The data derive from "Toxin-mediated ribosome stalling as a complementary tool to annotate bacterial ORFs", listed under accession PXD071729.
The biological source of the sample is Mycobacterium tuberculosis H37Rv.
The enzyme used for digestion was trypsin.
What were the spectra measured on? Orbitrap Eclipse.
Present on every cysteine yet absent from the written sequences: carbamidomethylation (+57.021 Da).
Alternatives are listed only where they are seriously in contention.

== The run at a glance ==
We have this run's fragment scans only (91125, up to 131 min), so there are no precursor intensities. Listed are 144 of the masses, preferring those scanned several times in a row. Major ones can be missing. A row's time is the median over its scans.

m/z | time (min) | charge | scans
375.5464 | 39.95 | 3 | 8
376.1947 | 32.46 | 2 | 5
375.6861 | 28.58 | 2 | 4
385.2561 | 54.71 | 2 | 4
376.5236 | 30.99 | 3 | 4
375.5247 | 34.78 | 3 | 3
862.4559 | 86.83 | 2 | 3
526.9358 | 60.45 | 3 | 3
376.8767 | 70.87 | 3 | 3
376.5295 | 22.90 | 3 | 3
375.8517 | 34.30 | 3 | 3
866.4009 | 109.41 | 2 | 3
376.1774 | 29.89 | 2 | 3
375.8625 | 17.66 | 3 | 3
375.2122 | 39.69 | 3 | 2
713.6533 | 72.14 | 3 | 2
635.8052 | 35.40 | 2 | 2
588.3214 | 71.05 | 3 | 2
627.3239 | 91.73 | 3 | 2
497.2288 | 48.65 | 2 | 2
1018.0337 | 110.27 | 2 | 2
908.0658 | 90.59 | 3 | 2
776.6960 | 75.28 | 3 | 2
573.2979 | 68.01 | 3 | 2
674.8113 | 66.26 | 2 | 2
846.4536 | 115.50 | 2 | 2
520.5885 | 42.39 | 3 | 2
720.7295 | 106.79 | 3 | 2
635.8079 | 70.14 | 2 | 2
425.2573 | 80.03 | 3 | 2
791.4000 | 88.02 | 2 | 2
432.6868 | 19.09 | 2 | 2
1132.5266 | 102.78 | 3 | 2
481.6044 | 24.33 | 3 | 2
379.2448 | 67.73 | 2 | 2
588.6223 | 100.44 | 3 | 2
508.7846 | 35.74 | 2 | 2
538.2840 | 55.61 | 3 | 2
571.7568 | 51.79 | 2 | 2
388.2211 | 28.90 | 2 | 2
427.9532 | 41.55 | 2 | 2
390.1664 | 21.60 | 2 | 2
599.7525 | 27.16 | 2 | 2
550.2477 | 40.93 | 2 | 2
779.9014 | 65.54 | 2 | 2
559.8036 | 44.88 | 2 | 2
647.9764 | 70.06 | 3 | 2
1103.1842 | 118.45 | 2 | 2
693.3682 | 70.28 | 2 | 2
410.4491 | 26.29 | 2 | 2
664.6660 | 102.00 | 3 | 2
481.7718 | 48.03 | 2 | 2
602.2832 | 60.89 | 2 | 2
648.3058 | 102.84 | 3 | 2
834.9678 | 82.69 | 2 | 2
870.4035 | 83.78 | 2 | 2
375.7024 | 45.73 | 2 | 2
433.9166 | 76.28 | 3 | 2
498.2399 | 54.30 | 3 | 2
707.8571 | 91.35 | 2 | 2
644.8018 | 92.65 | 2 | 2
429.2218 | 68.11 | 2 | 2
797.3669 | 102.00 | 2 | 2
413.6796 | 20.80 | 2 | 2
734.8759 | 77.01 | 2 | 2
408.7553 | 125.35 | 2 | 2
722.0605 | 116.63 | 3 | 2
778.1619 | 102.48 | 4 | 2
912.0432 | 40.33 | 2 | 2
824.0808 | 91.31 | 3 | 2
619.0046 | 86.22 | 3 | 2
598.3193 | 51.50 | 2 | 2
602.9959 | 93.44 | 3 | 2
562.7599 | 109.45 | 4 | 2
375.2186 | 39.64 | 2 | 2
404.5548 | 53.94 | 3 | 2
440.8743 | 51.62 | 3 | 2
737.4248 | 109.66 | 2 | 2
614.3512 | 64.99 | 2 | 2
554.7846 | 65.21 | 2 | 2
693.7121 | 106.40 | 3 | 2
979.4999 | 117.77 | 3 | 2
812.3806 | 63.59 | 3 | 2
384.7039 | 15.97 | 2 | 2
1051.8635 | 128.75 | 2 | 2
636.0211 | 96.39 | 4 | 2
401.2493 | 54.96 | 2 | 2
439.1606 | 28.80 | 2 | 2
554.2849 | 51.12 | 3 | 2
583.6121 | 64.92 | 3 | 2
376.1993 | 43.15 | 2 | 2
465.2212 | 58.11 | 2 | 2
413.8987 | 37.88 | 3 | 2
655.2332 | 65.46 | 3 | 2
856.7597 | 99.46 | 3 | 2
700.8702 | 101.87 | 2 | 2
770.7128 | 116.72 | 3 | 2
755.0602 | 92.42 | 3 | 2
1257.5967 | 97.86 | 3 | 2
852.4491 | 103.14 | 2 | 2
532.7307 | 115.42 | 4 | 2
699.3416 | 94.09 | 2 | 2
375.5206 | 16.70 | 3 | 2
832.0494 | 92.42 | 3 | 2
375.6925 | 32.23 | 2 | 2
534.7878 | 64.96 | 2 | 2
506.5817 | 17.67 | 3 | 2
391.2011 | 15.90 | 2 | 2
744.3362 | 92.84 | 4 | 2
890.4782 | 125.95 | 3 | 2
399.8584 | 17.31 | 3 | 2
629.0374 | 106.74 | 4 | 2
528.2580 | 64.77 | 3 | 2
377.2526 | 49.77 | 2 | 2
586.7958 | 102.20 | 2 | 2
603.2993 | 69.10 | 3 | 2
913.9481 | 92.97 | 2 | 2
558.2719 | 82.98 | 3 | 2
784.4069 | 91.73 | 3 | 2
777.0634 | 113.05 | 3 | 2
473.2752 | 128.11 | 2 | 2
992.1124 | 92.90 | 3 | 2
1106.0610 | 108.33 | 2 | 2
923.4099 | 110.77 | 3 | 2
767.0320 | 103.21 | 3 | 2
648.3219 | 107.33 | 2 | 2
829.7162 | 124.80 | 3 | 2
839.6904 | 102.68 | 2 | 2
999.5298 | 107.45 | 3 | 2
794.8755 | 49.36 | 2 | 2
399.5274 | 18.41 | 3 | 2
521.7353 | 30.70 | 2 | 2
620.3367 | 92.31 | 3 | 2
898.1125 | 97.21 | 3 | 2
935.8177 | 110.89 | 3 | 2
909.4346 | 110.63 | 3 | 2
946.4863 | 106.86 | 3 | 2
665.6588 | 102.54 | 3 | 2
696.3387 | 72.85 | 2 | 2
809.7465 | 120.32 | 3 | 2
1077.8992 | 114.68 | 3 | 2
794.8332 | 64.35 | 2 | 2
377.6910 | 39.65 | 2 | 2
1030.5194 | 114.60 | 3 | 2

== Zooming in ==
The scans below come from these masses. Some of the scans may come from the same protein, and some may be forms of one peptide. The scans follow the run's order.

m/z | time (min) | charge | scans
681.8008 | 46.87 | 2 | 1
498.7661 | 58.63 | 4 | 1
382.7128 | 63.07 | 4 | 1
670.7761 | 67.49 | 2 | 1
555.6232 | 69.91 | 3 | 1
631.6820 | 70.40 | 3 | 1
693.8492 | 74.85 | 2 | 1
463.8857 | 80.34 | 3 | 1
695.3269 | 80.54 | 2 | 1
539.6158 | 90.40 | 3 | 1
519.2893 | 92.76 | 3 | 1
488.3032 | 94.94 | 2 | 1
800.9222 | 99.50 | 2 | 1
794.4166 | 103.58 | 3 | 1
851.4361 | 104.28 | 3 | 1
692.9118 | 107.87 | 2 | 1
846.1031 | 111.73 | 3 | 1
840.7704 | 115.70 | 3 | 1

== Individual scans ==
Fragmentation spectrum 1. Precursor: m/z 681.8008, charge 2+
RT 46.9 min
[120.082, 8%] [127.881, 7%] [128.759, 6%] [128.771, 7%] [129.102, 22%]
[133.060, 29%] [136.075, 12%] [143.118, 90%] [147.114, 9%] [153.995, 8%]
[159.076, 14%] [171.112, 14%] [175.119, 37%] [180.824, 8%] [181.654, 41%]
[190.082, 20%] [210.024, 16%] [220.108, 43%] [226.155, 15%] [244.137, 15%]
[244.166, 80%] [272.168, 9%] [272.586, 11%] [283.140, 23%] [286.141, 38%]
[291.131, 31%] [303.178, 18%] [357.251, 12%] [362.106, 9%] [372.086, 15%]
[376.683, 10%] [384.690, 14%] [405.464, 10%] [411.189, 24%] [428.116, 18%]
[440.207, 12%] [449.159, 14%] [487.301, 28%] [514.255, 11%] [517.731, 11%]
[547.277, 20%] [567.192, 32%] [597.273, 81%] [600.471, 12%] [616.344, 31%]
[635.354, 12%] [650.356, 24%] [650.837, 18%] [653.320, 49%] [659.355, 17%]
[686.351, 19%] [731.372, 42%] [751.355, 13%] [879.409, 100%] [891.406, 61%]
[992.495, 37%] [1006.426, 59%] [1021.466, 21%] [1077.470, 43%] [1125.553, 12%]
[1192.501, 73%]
Labelled peaks: 143.118 = a2, 171.112 = b2, 175.119 = y1, 286.141 = b3, 303.178 = y2, 487.301 = y4, 616.344 = y5, 731.372 = y6, 891.406 = y7, 1006.426 = y8, 1077.470 = y9, 1192.501 = y10
Shortlist: {"GIDADCDEALQR": "confident"}
Protein: Probable acyl-CoA dehydrogenase FadE35 (fadE35, O53577)

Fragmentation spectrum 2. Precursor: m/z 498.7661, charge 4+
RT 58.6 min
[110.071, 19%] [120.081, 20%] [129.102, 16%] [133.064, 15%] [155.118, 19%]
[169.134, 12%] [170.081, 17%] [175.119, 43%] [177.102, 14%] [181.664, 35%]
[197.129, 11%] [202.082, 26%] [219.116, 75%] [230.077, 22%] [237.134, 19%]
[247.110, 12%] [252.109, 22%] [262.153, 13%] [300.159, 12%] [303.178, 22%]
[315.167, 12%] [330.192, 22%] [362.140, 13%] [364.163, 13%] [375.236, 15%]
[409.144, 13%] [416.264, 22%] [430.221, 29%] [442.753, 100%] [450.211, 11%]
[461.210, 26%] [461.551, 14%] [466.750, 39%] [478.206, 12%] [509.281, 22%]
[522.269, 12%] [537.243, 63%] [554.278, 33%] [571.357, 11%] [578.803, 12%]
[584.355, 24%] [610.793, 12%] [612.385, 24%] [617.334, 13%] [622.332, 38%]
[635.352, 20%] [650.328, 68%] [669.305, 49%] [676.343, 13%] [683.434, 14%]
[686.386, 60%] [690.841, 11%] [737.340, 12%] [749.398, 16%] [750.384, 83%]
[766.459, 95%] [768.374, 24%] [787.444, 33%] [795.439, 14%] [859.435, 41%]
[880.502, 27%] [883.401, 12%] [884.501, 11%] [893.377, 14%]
Labelled peaks: 110.071 = immonium H, 175.119 = y1, 237.134 = b2, 303.178 = y3, 364.163 = int(PEH), 416.264 = y4, 478.206 = int(PEHN), 509.281 = y10^2, 537.243 = b5, 612.385 = y6, 622.332 = y12^2, 650.328 = b6, 690.841 = b13^2, 749.398 = b7, 766.459 = y8, 880.502 = y9
Shortlist: {"VHGDQIVPEHNPGPVLAGR": "confident"}
Protein: TIGR03089 family protein (Rv3268, P96873)
Probably mixed in: M[+15.9949]VDLM[+15.9949]ISR (2+, m/z 498.75): 247.110 = b2, 262.153 = y2, 362.140 = b3, 375.236 = y3, 522.269 = y4, 635.352 = y5, 750.384 = y6

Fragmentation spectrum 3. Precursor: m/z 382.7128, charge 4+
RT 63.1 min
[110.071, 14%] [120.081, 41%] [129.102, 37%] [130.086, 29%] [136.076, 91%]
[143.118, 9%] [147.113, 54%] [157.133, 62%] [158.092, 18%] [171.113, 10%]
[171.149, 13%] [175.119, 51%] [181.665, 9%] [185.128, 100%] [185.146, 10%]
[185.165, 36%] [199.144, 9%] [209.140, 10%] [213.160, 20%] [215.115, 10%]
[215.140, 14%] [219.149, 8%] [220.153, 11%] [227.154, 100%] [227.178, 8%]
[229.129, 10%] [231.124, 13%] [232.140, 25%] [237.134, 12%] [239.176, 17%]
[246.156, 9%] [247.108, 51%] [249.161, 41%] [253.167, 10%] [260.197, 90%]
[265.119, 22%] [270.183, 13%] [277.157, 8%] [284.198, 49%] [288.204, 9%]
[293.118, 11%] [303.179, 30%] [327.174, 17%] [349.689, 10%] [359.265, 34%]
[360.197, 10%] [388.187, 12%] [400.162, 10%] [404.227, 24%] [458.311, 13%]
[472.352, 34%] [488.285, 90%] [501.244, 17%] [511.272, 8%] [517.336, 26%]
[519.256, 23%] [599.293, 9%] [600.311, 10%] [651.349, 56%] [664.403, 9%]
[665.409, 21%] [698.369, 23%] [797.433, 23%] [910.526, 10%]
Labelled peaks: 110.071 = immonium H, 120.081 = immonium F, 158.092 = y1-17, 175.119 = y1, 215.115 = y2-17, 232.140 = y2, 303.179 = y3, 349.689 = b6^2, 400.162 = int(HFD), 404.227 = y4, 501.244 = y5-18, 519.256 = y5, 599.293 = b5, 600.311 = y6-18, 698.369 = b6, 797.433 = b7, 910.526 = b8
Shortlist: {"AKHFDVVIVDTAGR": "confident"}
Protein: Signal recognition particle protein (ffh, P9WGD7)

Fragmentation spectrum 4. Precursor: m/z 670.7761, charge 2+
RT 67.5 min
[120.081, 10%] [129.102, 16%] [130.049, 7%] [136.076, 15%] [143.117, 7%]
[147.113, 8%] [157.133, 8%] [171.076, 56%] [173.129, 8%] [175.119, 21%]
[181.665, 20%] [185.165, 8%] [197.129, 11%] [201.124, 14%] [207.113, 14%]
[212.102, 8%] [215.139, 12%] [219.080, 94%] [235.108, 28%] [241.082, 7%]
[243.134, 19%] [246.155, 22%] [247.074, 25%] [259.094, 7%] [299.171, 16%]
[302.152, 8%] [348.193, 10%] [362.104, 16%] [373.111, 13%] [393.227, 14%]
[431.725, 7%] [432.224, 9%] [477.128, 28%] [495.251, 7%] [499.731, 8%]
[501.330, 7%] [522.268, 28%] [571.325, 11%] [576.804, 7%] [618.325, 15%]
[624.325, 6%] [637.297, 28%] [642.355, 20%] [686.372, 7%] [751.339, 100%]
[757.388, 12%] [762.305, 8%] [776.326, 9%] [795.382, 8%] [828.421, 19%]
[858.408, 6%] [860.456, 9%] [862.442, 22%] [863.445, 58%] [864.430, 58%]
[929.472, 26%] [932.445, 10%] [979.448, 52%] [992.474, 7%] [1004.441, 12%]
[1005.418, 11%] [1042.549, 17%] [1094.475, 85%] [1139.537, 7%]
Labelled peaks: 120.081 = immonium F, 175.119 = y1, 219.080 = a2, 246.155 = y2, 247.074 = b2, 362.104 = b3, 393.227 = y3, 477.128 = b4, 522.268 = y4, 637.297 = y5, 751.339 = y6, 864.430 = y7, 979.448 = y8, 1094.475 = y9
Shortlist: {"DMDDINDEFAR": "confident"}
Protein: NAD(P) transhydrogenase subunit beta (pntB, P96834)
Probably mixed in: AVQLTADAPLDAR (2+, m/z 670.86): 299.171 = b3, 642.355 = y6, 757.388 = y7, 828.421 = y8, 929.472 = y9, 1042.549 = y10

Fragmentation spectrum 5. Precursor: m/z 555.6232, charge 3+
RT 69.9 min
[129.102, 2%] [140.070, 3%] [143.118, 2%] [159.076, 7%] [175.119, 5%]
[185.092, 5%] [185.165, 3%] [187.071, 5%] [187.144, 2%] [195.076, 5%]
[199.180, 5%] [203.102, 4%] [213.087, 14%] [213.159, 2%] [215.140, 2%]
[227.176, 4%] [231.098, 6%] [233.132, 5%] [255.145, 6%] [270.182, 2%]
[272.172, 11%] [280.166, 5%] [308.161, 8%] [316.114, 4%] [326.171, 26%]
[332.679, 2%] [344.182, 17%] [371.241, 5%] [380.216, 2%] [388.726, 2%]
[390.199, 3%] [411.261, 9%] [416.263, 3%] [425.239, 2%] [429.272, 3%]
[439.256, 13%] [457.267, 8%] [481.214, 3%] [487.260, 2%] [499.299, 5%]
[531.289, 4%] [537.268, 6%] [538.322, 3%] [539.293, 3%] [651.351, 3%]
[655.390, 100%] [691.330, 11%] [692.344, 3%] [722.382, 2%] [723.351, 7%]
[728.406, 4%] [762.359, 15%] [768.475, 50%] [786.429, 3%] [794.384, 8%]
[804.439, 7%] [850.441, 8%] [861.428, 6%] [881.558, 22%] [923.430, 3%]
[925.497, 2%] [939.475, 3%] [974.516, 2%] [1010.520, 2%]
Labelled peaks: 175.119 = y1, 416.263 = y3, 481.214 = b5, 531.289 = y4, 691.330 = y5, 762.359 = y6, 786.429 = b8-18, 804.439 = b8, 861.428 = y7, 974.516 = y8
Shortlist: {"GQGHTPLLVACDLQR": "probable"}
Protein: Signal recognition particle protein (ffh, P9WGD7)

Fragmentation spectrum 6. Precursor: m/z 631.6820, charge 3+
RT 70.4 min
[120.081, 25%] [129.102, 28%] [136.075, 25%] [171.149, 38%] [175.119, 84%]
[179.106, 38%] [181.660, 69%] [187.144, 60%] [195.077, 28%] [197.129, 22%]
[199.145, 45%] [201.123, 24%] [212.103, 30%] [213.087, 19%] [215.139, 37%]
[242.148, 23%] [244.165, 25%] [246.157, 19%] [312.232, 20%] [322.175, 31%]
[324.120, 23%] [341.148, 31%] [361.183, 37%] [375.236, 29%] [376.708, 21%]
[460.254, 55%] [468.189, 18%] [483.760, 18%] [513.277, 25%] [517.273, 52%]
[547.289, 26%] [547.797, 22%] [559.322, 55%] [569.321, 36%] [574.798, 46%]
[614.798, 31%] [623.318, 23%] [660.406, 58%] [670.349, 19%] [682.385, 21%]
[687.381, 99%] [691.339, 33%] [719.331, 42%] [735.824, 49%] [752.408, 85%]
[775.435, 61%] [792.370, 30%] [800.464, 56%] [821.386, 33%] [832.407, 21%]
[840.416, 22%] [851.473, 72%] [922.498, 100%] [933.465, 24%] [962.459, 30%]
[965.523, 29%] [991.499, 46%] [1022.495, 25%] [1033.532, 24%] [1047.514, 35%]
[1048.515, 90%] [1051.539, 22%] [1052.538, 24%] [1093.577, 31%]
Labelled peaks: 175.119 = y1, 201.123 = a2, 242.148 = int(AAV), 361.183 = y3, 376.708 = b7^2, 460.254 = y4, 513.277 = b4, 547.289 = b10^2, 559.322 = y5, 670.349 = y6-17, 687.381 = y6, 752.408 = b7, 800.464 = y7, 851.473 = b8, 965.523 = b9, 1093.577 = b10
Shortlist: {"DLQRPAAVNQLQVVGER": "confident"}
Protein: Signal recognition particle protein (ffh, P9WGD7)

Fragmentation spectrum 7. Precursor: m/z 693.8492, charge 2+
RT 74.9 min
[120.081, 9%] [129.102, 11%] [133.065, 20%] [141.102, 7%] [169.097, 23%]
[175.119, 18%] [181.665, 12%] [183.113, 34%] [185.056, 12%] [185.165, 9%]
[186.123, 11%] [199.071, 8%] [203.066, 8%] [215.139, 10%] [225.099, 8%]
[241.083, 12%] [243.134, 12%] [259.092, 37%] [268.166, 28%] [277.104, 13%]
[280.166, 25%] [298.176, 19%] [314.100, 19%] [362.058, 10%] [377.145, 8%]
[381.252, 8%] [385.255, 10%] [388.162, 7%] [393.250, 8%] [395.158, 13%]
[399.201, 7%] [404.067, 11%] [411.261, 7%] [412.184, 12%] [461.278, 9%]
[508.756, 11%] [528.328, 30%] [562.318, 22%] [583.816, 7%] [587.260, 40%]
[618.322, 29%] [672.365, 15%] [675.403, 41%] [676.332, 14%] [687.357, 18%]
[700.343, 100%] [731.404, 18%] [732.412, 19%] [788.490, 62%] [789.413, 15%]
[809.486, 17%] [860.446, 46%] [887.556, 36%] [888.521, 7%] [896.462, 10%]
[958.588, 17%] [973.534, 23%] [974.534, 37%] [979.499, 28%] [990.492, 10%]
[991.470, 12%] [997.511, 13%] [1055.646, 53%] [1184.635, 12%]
Labelled peaks: 225.099 = b2, 259.092 = y2-18, 277.104 = y2, 280.166 = int(PVT-18), 298.176 = int(PVT), 381.252 = int(AIPV), 388.162 = b3, 399.201 = b7^2, 411.261 = int(IPVT), 587.260 = b5, 687.357 = y6, 700.343 = b6, 896.462 = b8, 979.499 = b9-18, 997.511 = b9
Shortlist: {"SHYQAIPVTIEE": "confident"}
Protein: Conserved protein (Rv2183c, O53517)

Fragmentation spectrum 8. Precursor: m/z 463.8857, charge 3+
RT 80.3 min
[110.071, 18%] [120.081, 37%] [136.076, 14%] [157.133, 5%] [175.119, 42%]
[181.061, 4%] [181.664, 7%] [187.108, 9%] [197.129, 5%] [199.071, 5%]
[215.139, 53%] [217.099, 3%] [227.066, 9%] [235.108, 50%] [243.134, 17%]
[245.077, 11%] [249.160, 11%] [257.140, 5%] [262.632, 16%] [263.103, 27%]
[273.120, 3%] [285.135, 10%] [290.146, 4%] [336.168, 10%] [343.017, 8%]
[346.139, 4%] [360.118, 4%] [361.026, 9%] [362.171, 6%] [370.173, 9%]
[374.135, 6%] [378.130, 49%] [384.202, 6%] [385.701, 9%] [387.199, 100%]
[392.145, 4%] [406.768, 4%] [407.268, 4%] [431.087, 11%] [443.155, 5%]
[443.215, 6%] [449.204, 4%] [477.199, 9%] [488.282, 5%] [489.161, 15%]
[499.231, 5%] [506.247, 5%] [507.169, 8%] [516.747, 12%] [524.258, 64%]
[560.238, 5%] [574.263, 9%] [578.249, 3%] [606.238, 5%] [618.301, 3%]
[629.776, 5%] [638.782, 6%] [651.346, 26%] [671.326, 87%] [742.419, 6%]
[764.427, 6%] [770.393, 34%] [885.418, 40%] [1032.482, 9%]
Labelled peaks: 110.071 = immonium H, 120.081 = immonium F, 175.119 = y1, 215.139 = a2, 227.066 = int(ED-18), 235.108 = int(DF-28), 243.134 = b2, 245.077 = int(ED), 257.140 = int(FH-28), 262.632 = y4^2, 263.103 = int(DF), 273.120 = y2-17, 285.135 = int(FH), 290.146 = y2, 336.168 = y5^2, 362.171 = int(FDV), 370.173 = y3-17, 374.135 = int(EDF-18), 378.130 = int(DFD), 384.202 = int(VFH), 385.701 = y6^2, 387.199 = y3, 392.145 = int(EDF), 443.215 = y7^2, 477.199 = int(DFDV), 499.231 = int(DVFH), 506.247 = y4-18, 507.169 = int(EDFD), 516.747 = y8^2, 524.258 = y4, 574.263 = y9^2, 629.776 = y10-18^2, 638.782 = y10^2, 671.326 = y5, 770.393 = y6, 885.418 = y7, 1032.482 = y8
Shortlist: {"LEDFDVFHPDR": "confident"}
Protein: Signal recognition particle protein (ffh, P9WGD7)

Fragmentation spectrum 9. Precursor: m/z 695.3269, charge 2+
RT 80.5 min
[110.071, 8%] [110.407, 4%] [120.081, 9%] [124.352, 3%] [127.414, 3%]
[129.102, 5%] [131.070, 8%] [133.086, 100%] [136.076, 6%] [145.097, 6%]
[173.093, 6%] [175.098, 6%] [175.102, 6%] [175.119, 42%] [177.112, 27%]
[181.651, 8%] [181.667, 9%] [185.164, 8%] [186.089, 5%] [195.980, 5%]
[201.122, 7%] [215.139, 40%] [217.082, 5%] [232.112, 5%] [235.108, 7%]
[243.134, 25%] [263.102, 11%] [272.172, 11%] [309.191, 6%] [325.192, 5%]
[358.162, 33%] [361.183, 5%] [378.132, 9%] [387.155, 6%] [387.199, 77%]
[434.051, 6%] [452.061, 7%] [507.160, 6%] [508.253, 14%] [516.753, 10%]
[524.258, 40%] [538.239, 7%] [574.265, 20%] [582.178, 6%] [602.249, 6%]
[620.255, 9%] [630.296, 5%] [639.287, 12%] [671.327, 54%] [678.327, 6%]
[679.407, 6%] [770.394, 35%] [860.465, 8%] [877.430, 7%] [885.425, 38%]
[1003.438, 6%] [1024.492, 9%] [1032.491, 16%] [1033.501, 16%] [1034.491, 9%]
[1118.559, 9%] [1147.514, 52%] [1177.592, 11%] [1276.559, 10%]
Same neutral mass as scan 8, in a different charge state and at about the same time. Shared peaks include that scan's y3, y4, y5, y6, y7, y8, y8^2 and y9^2.
Labelled peaks: 110.071 = immonium H, 120.081 = immonium F, 175.119 = y1, 215.139 = a2, 235.108 = int(DF-28), 243.134 = b2, 263.102 = int(DF), 358.162 = b3, 378.132 = int(DFD), 387.199 = y3, 516.753 = y8^2, 524.258 = y4, 574.265 = y9^2, 602.249 = b5-18, 620.255 = b5, 671.327 = y5, 770.394 = y6, 885.425 = y7, 1032.491 = y8, 1033.501 = y8+i, 1147.514 = y9, 1276.559 = y10
Shortlist: {"LEDFDVFHPDR": "confident"}
Protein: Signal recognition particle protein (ffh, P9WGD7)

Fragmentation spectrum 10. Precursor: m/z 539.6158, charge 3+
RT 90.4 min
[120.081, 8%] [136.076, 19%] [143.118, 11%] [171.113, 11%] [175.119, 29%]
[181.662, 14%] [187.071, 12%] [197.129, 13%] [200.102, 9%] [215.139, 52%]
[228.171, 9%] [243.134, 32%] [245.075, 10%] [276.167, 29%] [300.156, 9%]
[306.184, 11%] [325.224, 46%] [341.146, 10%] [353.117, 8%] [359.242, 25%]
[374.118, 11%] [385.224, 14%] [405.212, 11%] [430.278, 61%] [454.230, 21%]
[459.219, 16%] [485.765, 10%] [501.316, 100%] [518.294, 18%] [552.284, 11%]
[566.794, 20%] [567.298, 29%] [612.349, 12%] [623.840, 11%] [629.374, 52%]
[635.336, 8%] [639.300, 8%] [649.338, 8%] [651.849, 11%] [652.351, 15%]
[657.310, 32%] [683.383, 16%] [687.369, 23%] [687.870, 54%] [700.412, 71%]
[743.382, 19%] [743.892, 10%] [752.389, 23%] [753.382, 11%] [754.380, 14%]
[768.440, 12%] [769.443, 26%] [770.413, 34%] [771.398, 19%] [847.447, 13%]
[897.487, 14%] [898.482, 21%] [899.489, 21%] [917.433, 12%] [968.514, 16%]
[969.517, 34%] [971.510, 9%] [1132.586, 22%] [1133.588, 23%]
Labelled peaks: 143.118 = a2, 171.113 = b2, 175.119 = y1, 359.242 = y3, 374.118 = int(DEE), 430.278 = y4, 501.316 = y5, 612.349 = y6-17, 629.374 = y6, 639.300 = b6-18, 657.310 = b6, 683.383 = y7-17, 700.412 = y7, 847.447 = y8, 917.433 = b8
Shortlist: {"LGIDEELM[+15.9949]AQAAAIR": "confident"}
Protein: Signal recognition particle protein (ffh, P9WGD7)

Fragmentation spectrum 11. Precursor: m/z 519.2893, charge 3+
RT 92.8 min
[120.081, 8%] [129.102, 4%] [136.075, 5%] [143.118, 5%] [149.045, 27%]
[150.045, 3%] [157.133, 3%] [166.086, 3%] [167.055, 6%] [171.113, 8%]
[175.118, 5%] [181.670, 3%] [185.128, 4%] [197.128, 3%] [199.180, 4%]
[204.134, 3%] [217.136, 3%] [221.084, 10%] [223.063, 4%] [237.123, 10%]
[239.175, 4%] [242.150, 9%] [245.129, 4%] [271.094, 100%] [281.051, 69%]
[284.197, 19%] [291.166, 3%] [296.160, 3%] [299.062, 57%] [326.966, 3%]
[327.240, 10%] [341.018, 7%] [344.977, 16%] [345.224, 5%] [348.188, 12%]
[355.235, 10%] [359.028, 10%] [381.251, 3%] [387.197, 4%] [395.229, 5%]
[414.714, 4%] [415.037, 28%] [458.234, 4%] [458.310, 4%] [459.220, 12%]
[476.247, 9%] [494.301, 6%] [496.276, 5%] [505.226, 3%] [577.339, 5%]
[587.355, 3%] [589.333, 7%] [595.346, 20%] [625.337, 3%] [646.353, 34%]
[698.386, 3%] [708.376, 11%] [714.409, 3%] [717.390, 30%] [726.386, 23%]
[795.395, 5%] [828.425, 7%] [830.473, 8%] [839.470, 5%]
Labelled peaks: 129.102 = y1-18, 166.086 = y4-17^2, 171.113 = a2, 204.134 = y2, 242.150 = int(LAG), 291.166 = y3, 296.160 = b3, 348.188 = y4, 355.235 = int(LAGL), 395.229 = int(PPTV), 458.234 = y5-18, 459.220 = y5-17, 476.247 = y5, 494.301 = int(PPTVV), 496.276 = b5, 577.339 = b6-18, 589.333 = y6, 595.346 = b6, 625.337 = int(PPTVVM), 646.353 = y7, 698.386 = a7, 708.376 = b7-18, 717.390 = y8, 726.386 = b7, 830.473 = y9, 839.470 = b8
Shortlist: {"TPPTVVMLAGLQGSGK": "confident"}
Protein: Signal recognition particle protein (ffh, P9WGD7)

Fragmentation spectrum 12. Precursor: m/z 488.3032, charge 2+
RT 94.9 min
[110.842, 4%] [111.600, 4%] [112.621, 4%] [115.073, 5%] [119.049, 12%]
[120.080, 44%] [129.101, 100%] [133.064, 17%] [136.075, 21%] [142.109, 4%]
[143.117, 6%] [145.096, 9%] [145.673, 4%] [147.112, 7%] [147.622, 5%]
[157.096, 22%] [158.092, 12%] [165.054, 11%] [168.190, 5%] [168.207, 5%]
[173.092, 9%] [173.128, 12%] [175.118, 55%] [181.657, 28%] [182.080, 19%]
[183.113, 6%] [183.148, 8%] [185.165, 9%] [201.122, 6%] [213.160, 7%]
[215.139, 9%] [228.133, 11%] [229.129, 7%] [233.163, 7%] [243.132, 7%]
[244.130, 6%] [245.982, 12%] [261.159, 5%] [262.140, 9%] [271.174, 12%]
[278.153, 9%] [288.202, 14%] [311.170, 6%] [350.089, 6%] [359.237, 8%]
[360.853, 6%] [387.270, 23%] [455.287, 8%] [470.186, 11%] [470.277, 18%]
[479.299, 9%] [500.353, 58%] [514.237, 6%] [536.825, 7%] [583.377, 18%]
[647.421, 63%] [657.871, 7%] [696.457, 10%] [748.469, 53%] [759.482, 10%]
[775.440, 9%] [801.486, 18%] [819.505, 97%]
Labelled peaks: 120.080 = immonium F, 129.101 = a2, 145.096 = int(AT-28), 157.096 = b2, 158.092 = y1-17, 173.092 = int(AT), 175.118 = y1, 185.165 = int(LV-28), 213.160 = int(LV), 228.133 = b3, 233.163 = int(FL-28), 261.159 = int(FL), 271.174 = y2-17, 288.202 = y2, 311.170 = b4-18, 387.270 = y3, 479.299 = prec-18^2, 500.353 = y4, 647.421 = y5, 748.469 = y6, 801.486 = b8, 819.505 = y7
Shortlist: {"GVATFLVLR": "confident"}
Protein: Probable acyl-CoA dehydrogenase FadE35 (fadE35, O53577)

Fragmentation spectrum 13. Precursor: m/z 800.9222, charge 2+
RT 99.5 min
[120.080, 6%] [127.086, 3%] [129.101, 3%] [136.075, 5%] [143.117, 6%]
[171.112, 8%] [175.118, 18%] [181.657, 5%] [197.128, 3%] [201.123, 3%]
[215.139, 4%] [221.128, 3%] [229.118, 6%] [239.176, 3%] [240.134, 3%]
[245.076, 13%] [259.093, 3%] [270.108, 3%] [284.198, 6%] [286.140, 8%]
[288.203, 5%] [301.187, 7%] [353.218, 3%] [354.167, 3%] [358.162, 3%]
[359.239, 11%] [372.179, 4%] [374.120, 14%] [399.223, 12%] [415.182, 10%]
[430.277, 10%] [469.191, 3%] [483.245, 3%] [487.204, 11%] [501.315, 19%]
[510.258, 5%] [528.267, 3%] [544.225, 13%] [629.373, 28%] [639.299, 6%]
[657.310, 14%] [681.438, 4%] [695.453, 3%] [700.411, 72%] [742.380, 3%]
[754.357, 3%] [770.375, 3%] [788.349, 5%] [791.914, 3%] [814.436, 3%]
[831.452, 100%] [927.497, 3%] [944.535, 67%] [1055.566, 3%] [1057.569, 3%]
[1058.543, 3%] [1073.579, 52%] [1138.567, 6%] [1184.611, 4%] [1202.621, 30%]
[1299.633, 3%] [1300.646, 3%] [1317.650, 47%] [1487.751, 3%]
Relative to scan 10, the neutral mass is about 16.00 Da lighter. Shared peaks include scan 10's b2, b6, y1, y3, y4, y5, y6 and y7. Shifted by that mass: scan 10's y8 to 831.452.
Labelled peaks: 143.117 = a2, 171.112 = b2, 175.118 = y1, 201.123 = int(ID-28), 229.118 = int(ID), 245.076 = int(DE), 259.093 = int(EE), 284.198 = b3, 286.140 = int(GID), 288.203 = y2, 354.167 = int(EEL-18), 358.162 = int(IDE), 359.239 = y3, 372.179 = int(EEL), 374.120 = int(DEE), 399.223 = b4, 415.182 = int(GIDE), 430.277 = y4, 487.204 = int(IDEE), 501.315 = y5, 510.258 = b5-18, 528.267 = b5, 629.373 = y6, 639.299 = b6-18, 657.310 = b6, 700.411 = y7, 791.914 = prec-18^2, 831.452 = y8, 944.535 = y9, 1055.566 = y10-18, 1073.579 = y10, 1184.611 = y11-18, 1202.621 = y11, 1299.633 = y12-18, 1300.646 = y12-18+i, 1317.650 = y12, 1487.751 = y14
Shortlist: {"LGIDEELMAQAAAIR": "confident"}
Protein: Signal recognition particle protein (ffh, P9WGD7)

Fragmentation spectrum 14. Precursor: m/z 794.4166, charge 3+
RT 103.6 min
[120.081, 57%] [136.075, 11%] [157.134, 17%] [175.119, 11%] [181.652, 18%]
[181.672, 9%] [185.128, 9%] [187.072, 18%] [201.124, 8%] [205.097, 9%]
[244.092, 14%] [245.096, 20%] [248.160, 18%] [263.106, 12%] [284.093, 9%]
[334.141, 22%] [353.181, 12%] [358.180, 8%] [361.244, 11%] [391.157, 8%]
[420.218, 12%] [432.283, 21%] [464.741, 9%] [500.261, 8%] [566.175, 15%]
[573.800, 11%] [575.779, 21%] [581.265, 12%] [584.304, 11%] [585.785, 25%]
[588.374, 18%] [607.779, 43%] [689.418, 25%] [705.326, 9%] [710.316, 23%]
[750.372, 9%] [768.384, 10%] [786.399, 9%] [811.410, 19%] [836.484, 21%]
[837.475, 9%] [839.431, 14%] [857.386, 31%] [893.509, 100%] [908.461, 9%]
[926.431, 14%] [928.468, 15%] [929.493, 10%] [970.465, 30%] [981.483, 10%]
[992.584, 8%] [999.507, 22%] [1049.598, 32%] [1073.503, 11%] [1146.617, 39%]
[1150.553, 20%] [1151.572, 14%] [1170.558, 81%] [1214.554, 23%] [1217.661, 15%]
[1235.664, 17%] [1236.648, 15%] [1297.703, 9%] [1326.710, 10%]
Labelled peaks: 120.081 = immonium F, 244.092 = int(GEG), 248.160 = y2, 334.141 = int(FGE), 361.244 = y3, 432.283 = y4, 584.304 = b6, 588.374 = y6, 689.418 = y7, 768.384 = b8-18, 786.399 = b8, 836.484 = y8, 839.431 = b9-18, 893.509 = y9, 928.468 = b10, 992.584 = y10, 999.507 = b11, 1049.598 = y11, 1217.661 = y13-18, 1235.664 = y13
Shortlist: {"IGQDAVTTAAAFGEGVGFTGVALTK": "confident"}
Protein: Signal recognition particle protein (ffh, P9WGD7)

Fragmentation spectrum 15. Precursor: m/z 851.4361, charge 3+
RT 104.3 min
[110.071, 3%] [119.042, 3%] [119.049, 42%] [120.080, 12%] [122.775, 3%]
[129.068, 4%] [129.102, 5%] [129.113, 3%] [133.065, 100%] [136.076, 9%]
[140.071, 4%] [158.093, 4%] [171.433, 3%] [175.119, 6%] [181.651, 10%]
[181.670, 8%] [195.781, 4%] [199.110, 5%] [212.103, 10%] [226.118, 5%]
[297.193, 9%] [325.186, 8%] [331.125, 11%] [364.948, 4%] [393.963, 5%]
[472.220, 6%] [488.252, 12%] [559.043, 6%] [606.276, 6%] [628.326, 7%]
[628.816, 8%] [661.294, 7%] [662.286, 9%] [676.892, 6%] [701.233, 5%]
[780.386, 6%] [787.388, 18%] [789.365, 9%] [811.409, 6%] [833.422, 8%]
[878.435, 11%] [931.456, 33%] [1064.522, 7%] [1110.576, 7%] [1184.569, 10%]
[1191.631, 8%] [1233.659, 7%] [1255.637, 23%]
Labelled peaks: 120.080 = immonium F, 129.102 = y1-18, 212.103 = int(PGG), 325.186 = int(GLPG), 488.252 = b5, 628.326 = y12^2, 789.365 = b8, 931.456 = y8, 1184.569 = b13, 1233.659 = b14-64, 1255.637 = y12
Shortlist: {"SPFGVPGM[+15.9949]PGLAGLPGGLPDLSQM[+15.9949]PK": "possible"}
Protein: Signal recognition particle protein (ffh, P9WGD7), if the peptide is right

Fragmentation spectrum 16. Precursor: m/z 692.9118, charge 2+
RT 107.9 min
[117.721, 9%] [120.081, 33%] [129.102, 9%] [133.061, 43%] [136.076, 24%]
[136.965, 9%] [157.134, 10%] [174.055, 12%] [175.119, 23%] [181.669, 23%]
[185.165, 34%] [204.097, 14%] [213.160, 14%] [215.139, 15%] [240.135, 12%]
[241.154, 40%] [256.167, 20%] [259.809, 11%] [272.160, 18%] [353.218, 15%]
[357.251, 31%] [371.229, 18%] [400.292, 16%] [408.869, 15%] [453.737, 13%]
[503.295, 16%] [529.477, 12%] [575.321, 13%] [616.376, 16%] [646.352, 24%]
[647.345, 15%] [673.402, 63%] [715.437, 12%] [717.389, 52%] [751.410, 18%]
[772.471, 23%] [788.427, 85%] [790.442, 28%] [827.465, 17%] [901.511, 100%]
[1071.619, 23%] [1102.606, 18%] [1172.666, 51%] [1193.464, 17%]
Labelled peaks: 175.119 = y1, 185.165 = a2, 213.160 = b2, 215.139 = int(LT), 256.167 = int(LAA), 272.160 = int(LTG), 353.218 = b4-18, 371.229 = b4, 575.321 = y5, 646.352 = y6, 717.389 = y7, 788.427 = y8, 901.511 = y9, 1071.619 = y11, 1172.666 = y12
Shortlist: {"VLTGILAAALESAR": "confident"}
Protein: Probable DNA polymerase III (Epsilon subunit) DnaQ (dnaQ, O69678)

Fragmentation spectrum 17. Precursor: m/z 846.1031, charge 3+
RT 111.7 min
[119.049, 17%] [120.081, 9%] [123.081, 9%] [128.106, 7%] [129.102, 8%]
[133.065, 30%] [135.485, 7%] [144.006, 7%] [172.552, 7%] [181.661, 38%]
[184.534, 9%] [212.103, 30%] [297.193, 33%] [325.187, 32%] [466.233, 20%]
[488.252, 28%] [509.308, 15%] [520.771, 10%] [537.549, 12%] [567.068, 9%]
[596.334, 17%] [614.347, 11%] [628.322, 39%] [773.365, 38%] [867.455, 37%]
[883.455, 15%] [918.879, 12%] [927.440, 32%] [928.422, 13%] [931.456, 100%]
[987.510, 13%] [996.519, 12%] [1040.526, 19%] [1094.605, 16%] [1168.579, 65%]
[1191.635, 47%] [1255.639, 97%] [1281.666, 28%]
Labelled peaks: 120.081 = immonium F, 129.102 = y1-18, 212.103 = int(PGG), 325.187 = int(GLPG), 466.233 = y8^2, 488.252 = b5, 509.308 = int(PGLAGL), 628.322 = y12^2, 773.365 = b8, 867.455 = y8-64, 927.440 = b10, 931.456 = y8, 1040.526 = b11, 1168.579 = b13, 1191.635 = y12-64, 1255.639 = y12, 1281.666 = b14
Shortlist: {"SPFGVPGMPGLAGLPGGLPDLSQM[+15.9949]PK": "probable"}
Protein: Signal recognition particle protein (ffh, P9WGD7)

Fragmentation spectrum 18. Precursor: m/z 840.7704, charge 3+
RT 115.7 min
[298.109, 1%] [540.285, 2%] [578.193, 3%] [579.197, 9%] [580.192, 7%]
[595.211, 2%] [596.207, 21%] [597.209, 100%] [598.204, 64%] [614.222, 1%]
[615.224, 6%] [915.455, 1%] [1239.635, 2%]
Labelled peaks: 915.455 = y8, 1239.635 = y12
Shortlist: {"SPFGVPGMPGLAGLPGGLPDLSQMPK": "possible"}
Protein: Signal recognition particle protein (ffh, P9WGD7), if the peptide is right

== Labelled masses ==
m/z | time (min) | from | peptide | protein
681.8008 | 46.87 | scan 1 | GIDADCDEALQR | fadE35
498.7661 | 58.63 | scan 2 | VHGDQIVPEHNPGPVLAGR | Rv3268
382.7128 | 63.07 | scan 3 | AKHFDVVIVDTAGR | ffh
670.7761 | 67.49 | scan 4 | DMDDINDEFAR | pntB
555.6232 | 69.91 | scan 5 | GQGHTPLLVACDLQR | ffh
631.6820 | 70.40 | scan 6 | DLQRPAAVNQLQVVGER | ffh
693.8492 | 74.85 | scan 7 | SHYQAIPVTIEE | Conserved protein (O53517)
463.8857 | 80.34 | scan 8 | LEDFDVFHPDR | ffh
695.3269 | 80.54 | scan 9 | LEDFDVFHPDR | ffh
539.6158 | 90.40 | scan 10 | LGIDEELM[+15.9949]AQAAAIR | ffh
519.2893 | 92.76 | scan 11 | TPPTVVMLAGLQGSGK | ffh
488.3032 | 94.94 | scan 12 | GVATFLVLR | fadE35
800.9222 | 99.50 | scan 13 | LGIDEELMAQAAAIR | ffh
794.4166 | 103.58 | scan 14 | IGQDAVTTAAAFGEGVGFTGVALTK | ffh
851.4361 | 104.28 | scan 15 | SPFGVPGM[+15.9949]PGLAGLPGGLPDLSQM[+15.9949]PK (uncertain) | ffh, if the peptide is right
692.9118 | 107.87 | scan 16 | VLTGILAAALESAR | dnaQ
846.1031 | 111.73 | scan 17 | SPFGVPGMPGLAGLPGGLPDLSQM[+15.9949]PK | ffh
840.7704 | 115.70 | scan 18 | SPFGVPGMPGLAGLPGGLPDLSQMPK (uncertain) | ffh, if the peptide is right

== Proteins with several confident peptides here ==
- Scans 1 and 12: 2 peptides of Probable acyl-CoA dehydrogenase FadE35 (fadE35, O53577). These scans cover residues 249-257 and 568-579 of its 593 residues.
- Scans 3, 5, 6, 8, 9, 10, 11, 13, 14 and 17: 8 peptides of Signal recognition particle protein (ffh, P9WGD7). These scans cover residues 98-113, 126-153, 187-215, 231-255, 285-295 and 477-502 of its 525 residues. Scans 15 and 18 may belong here too.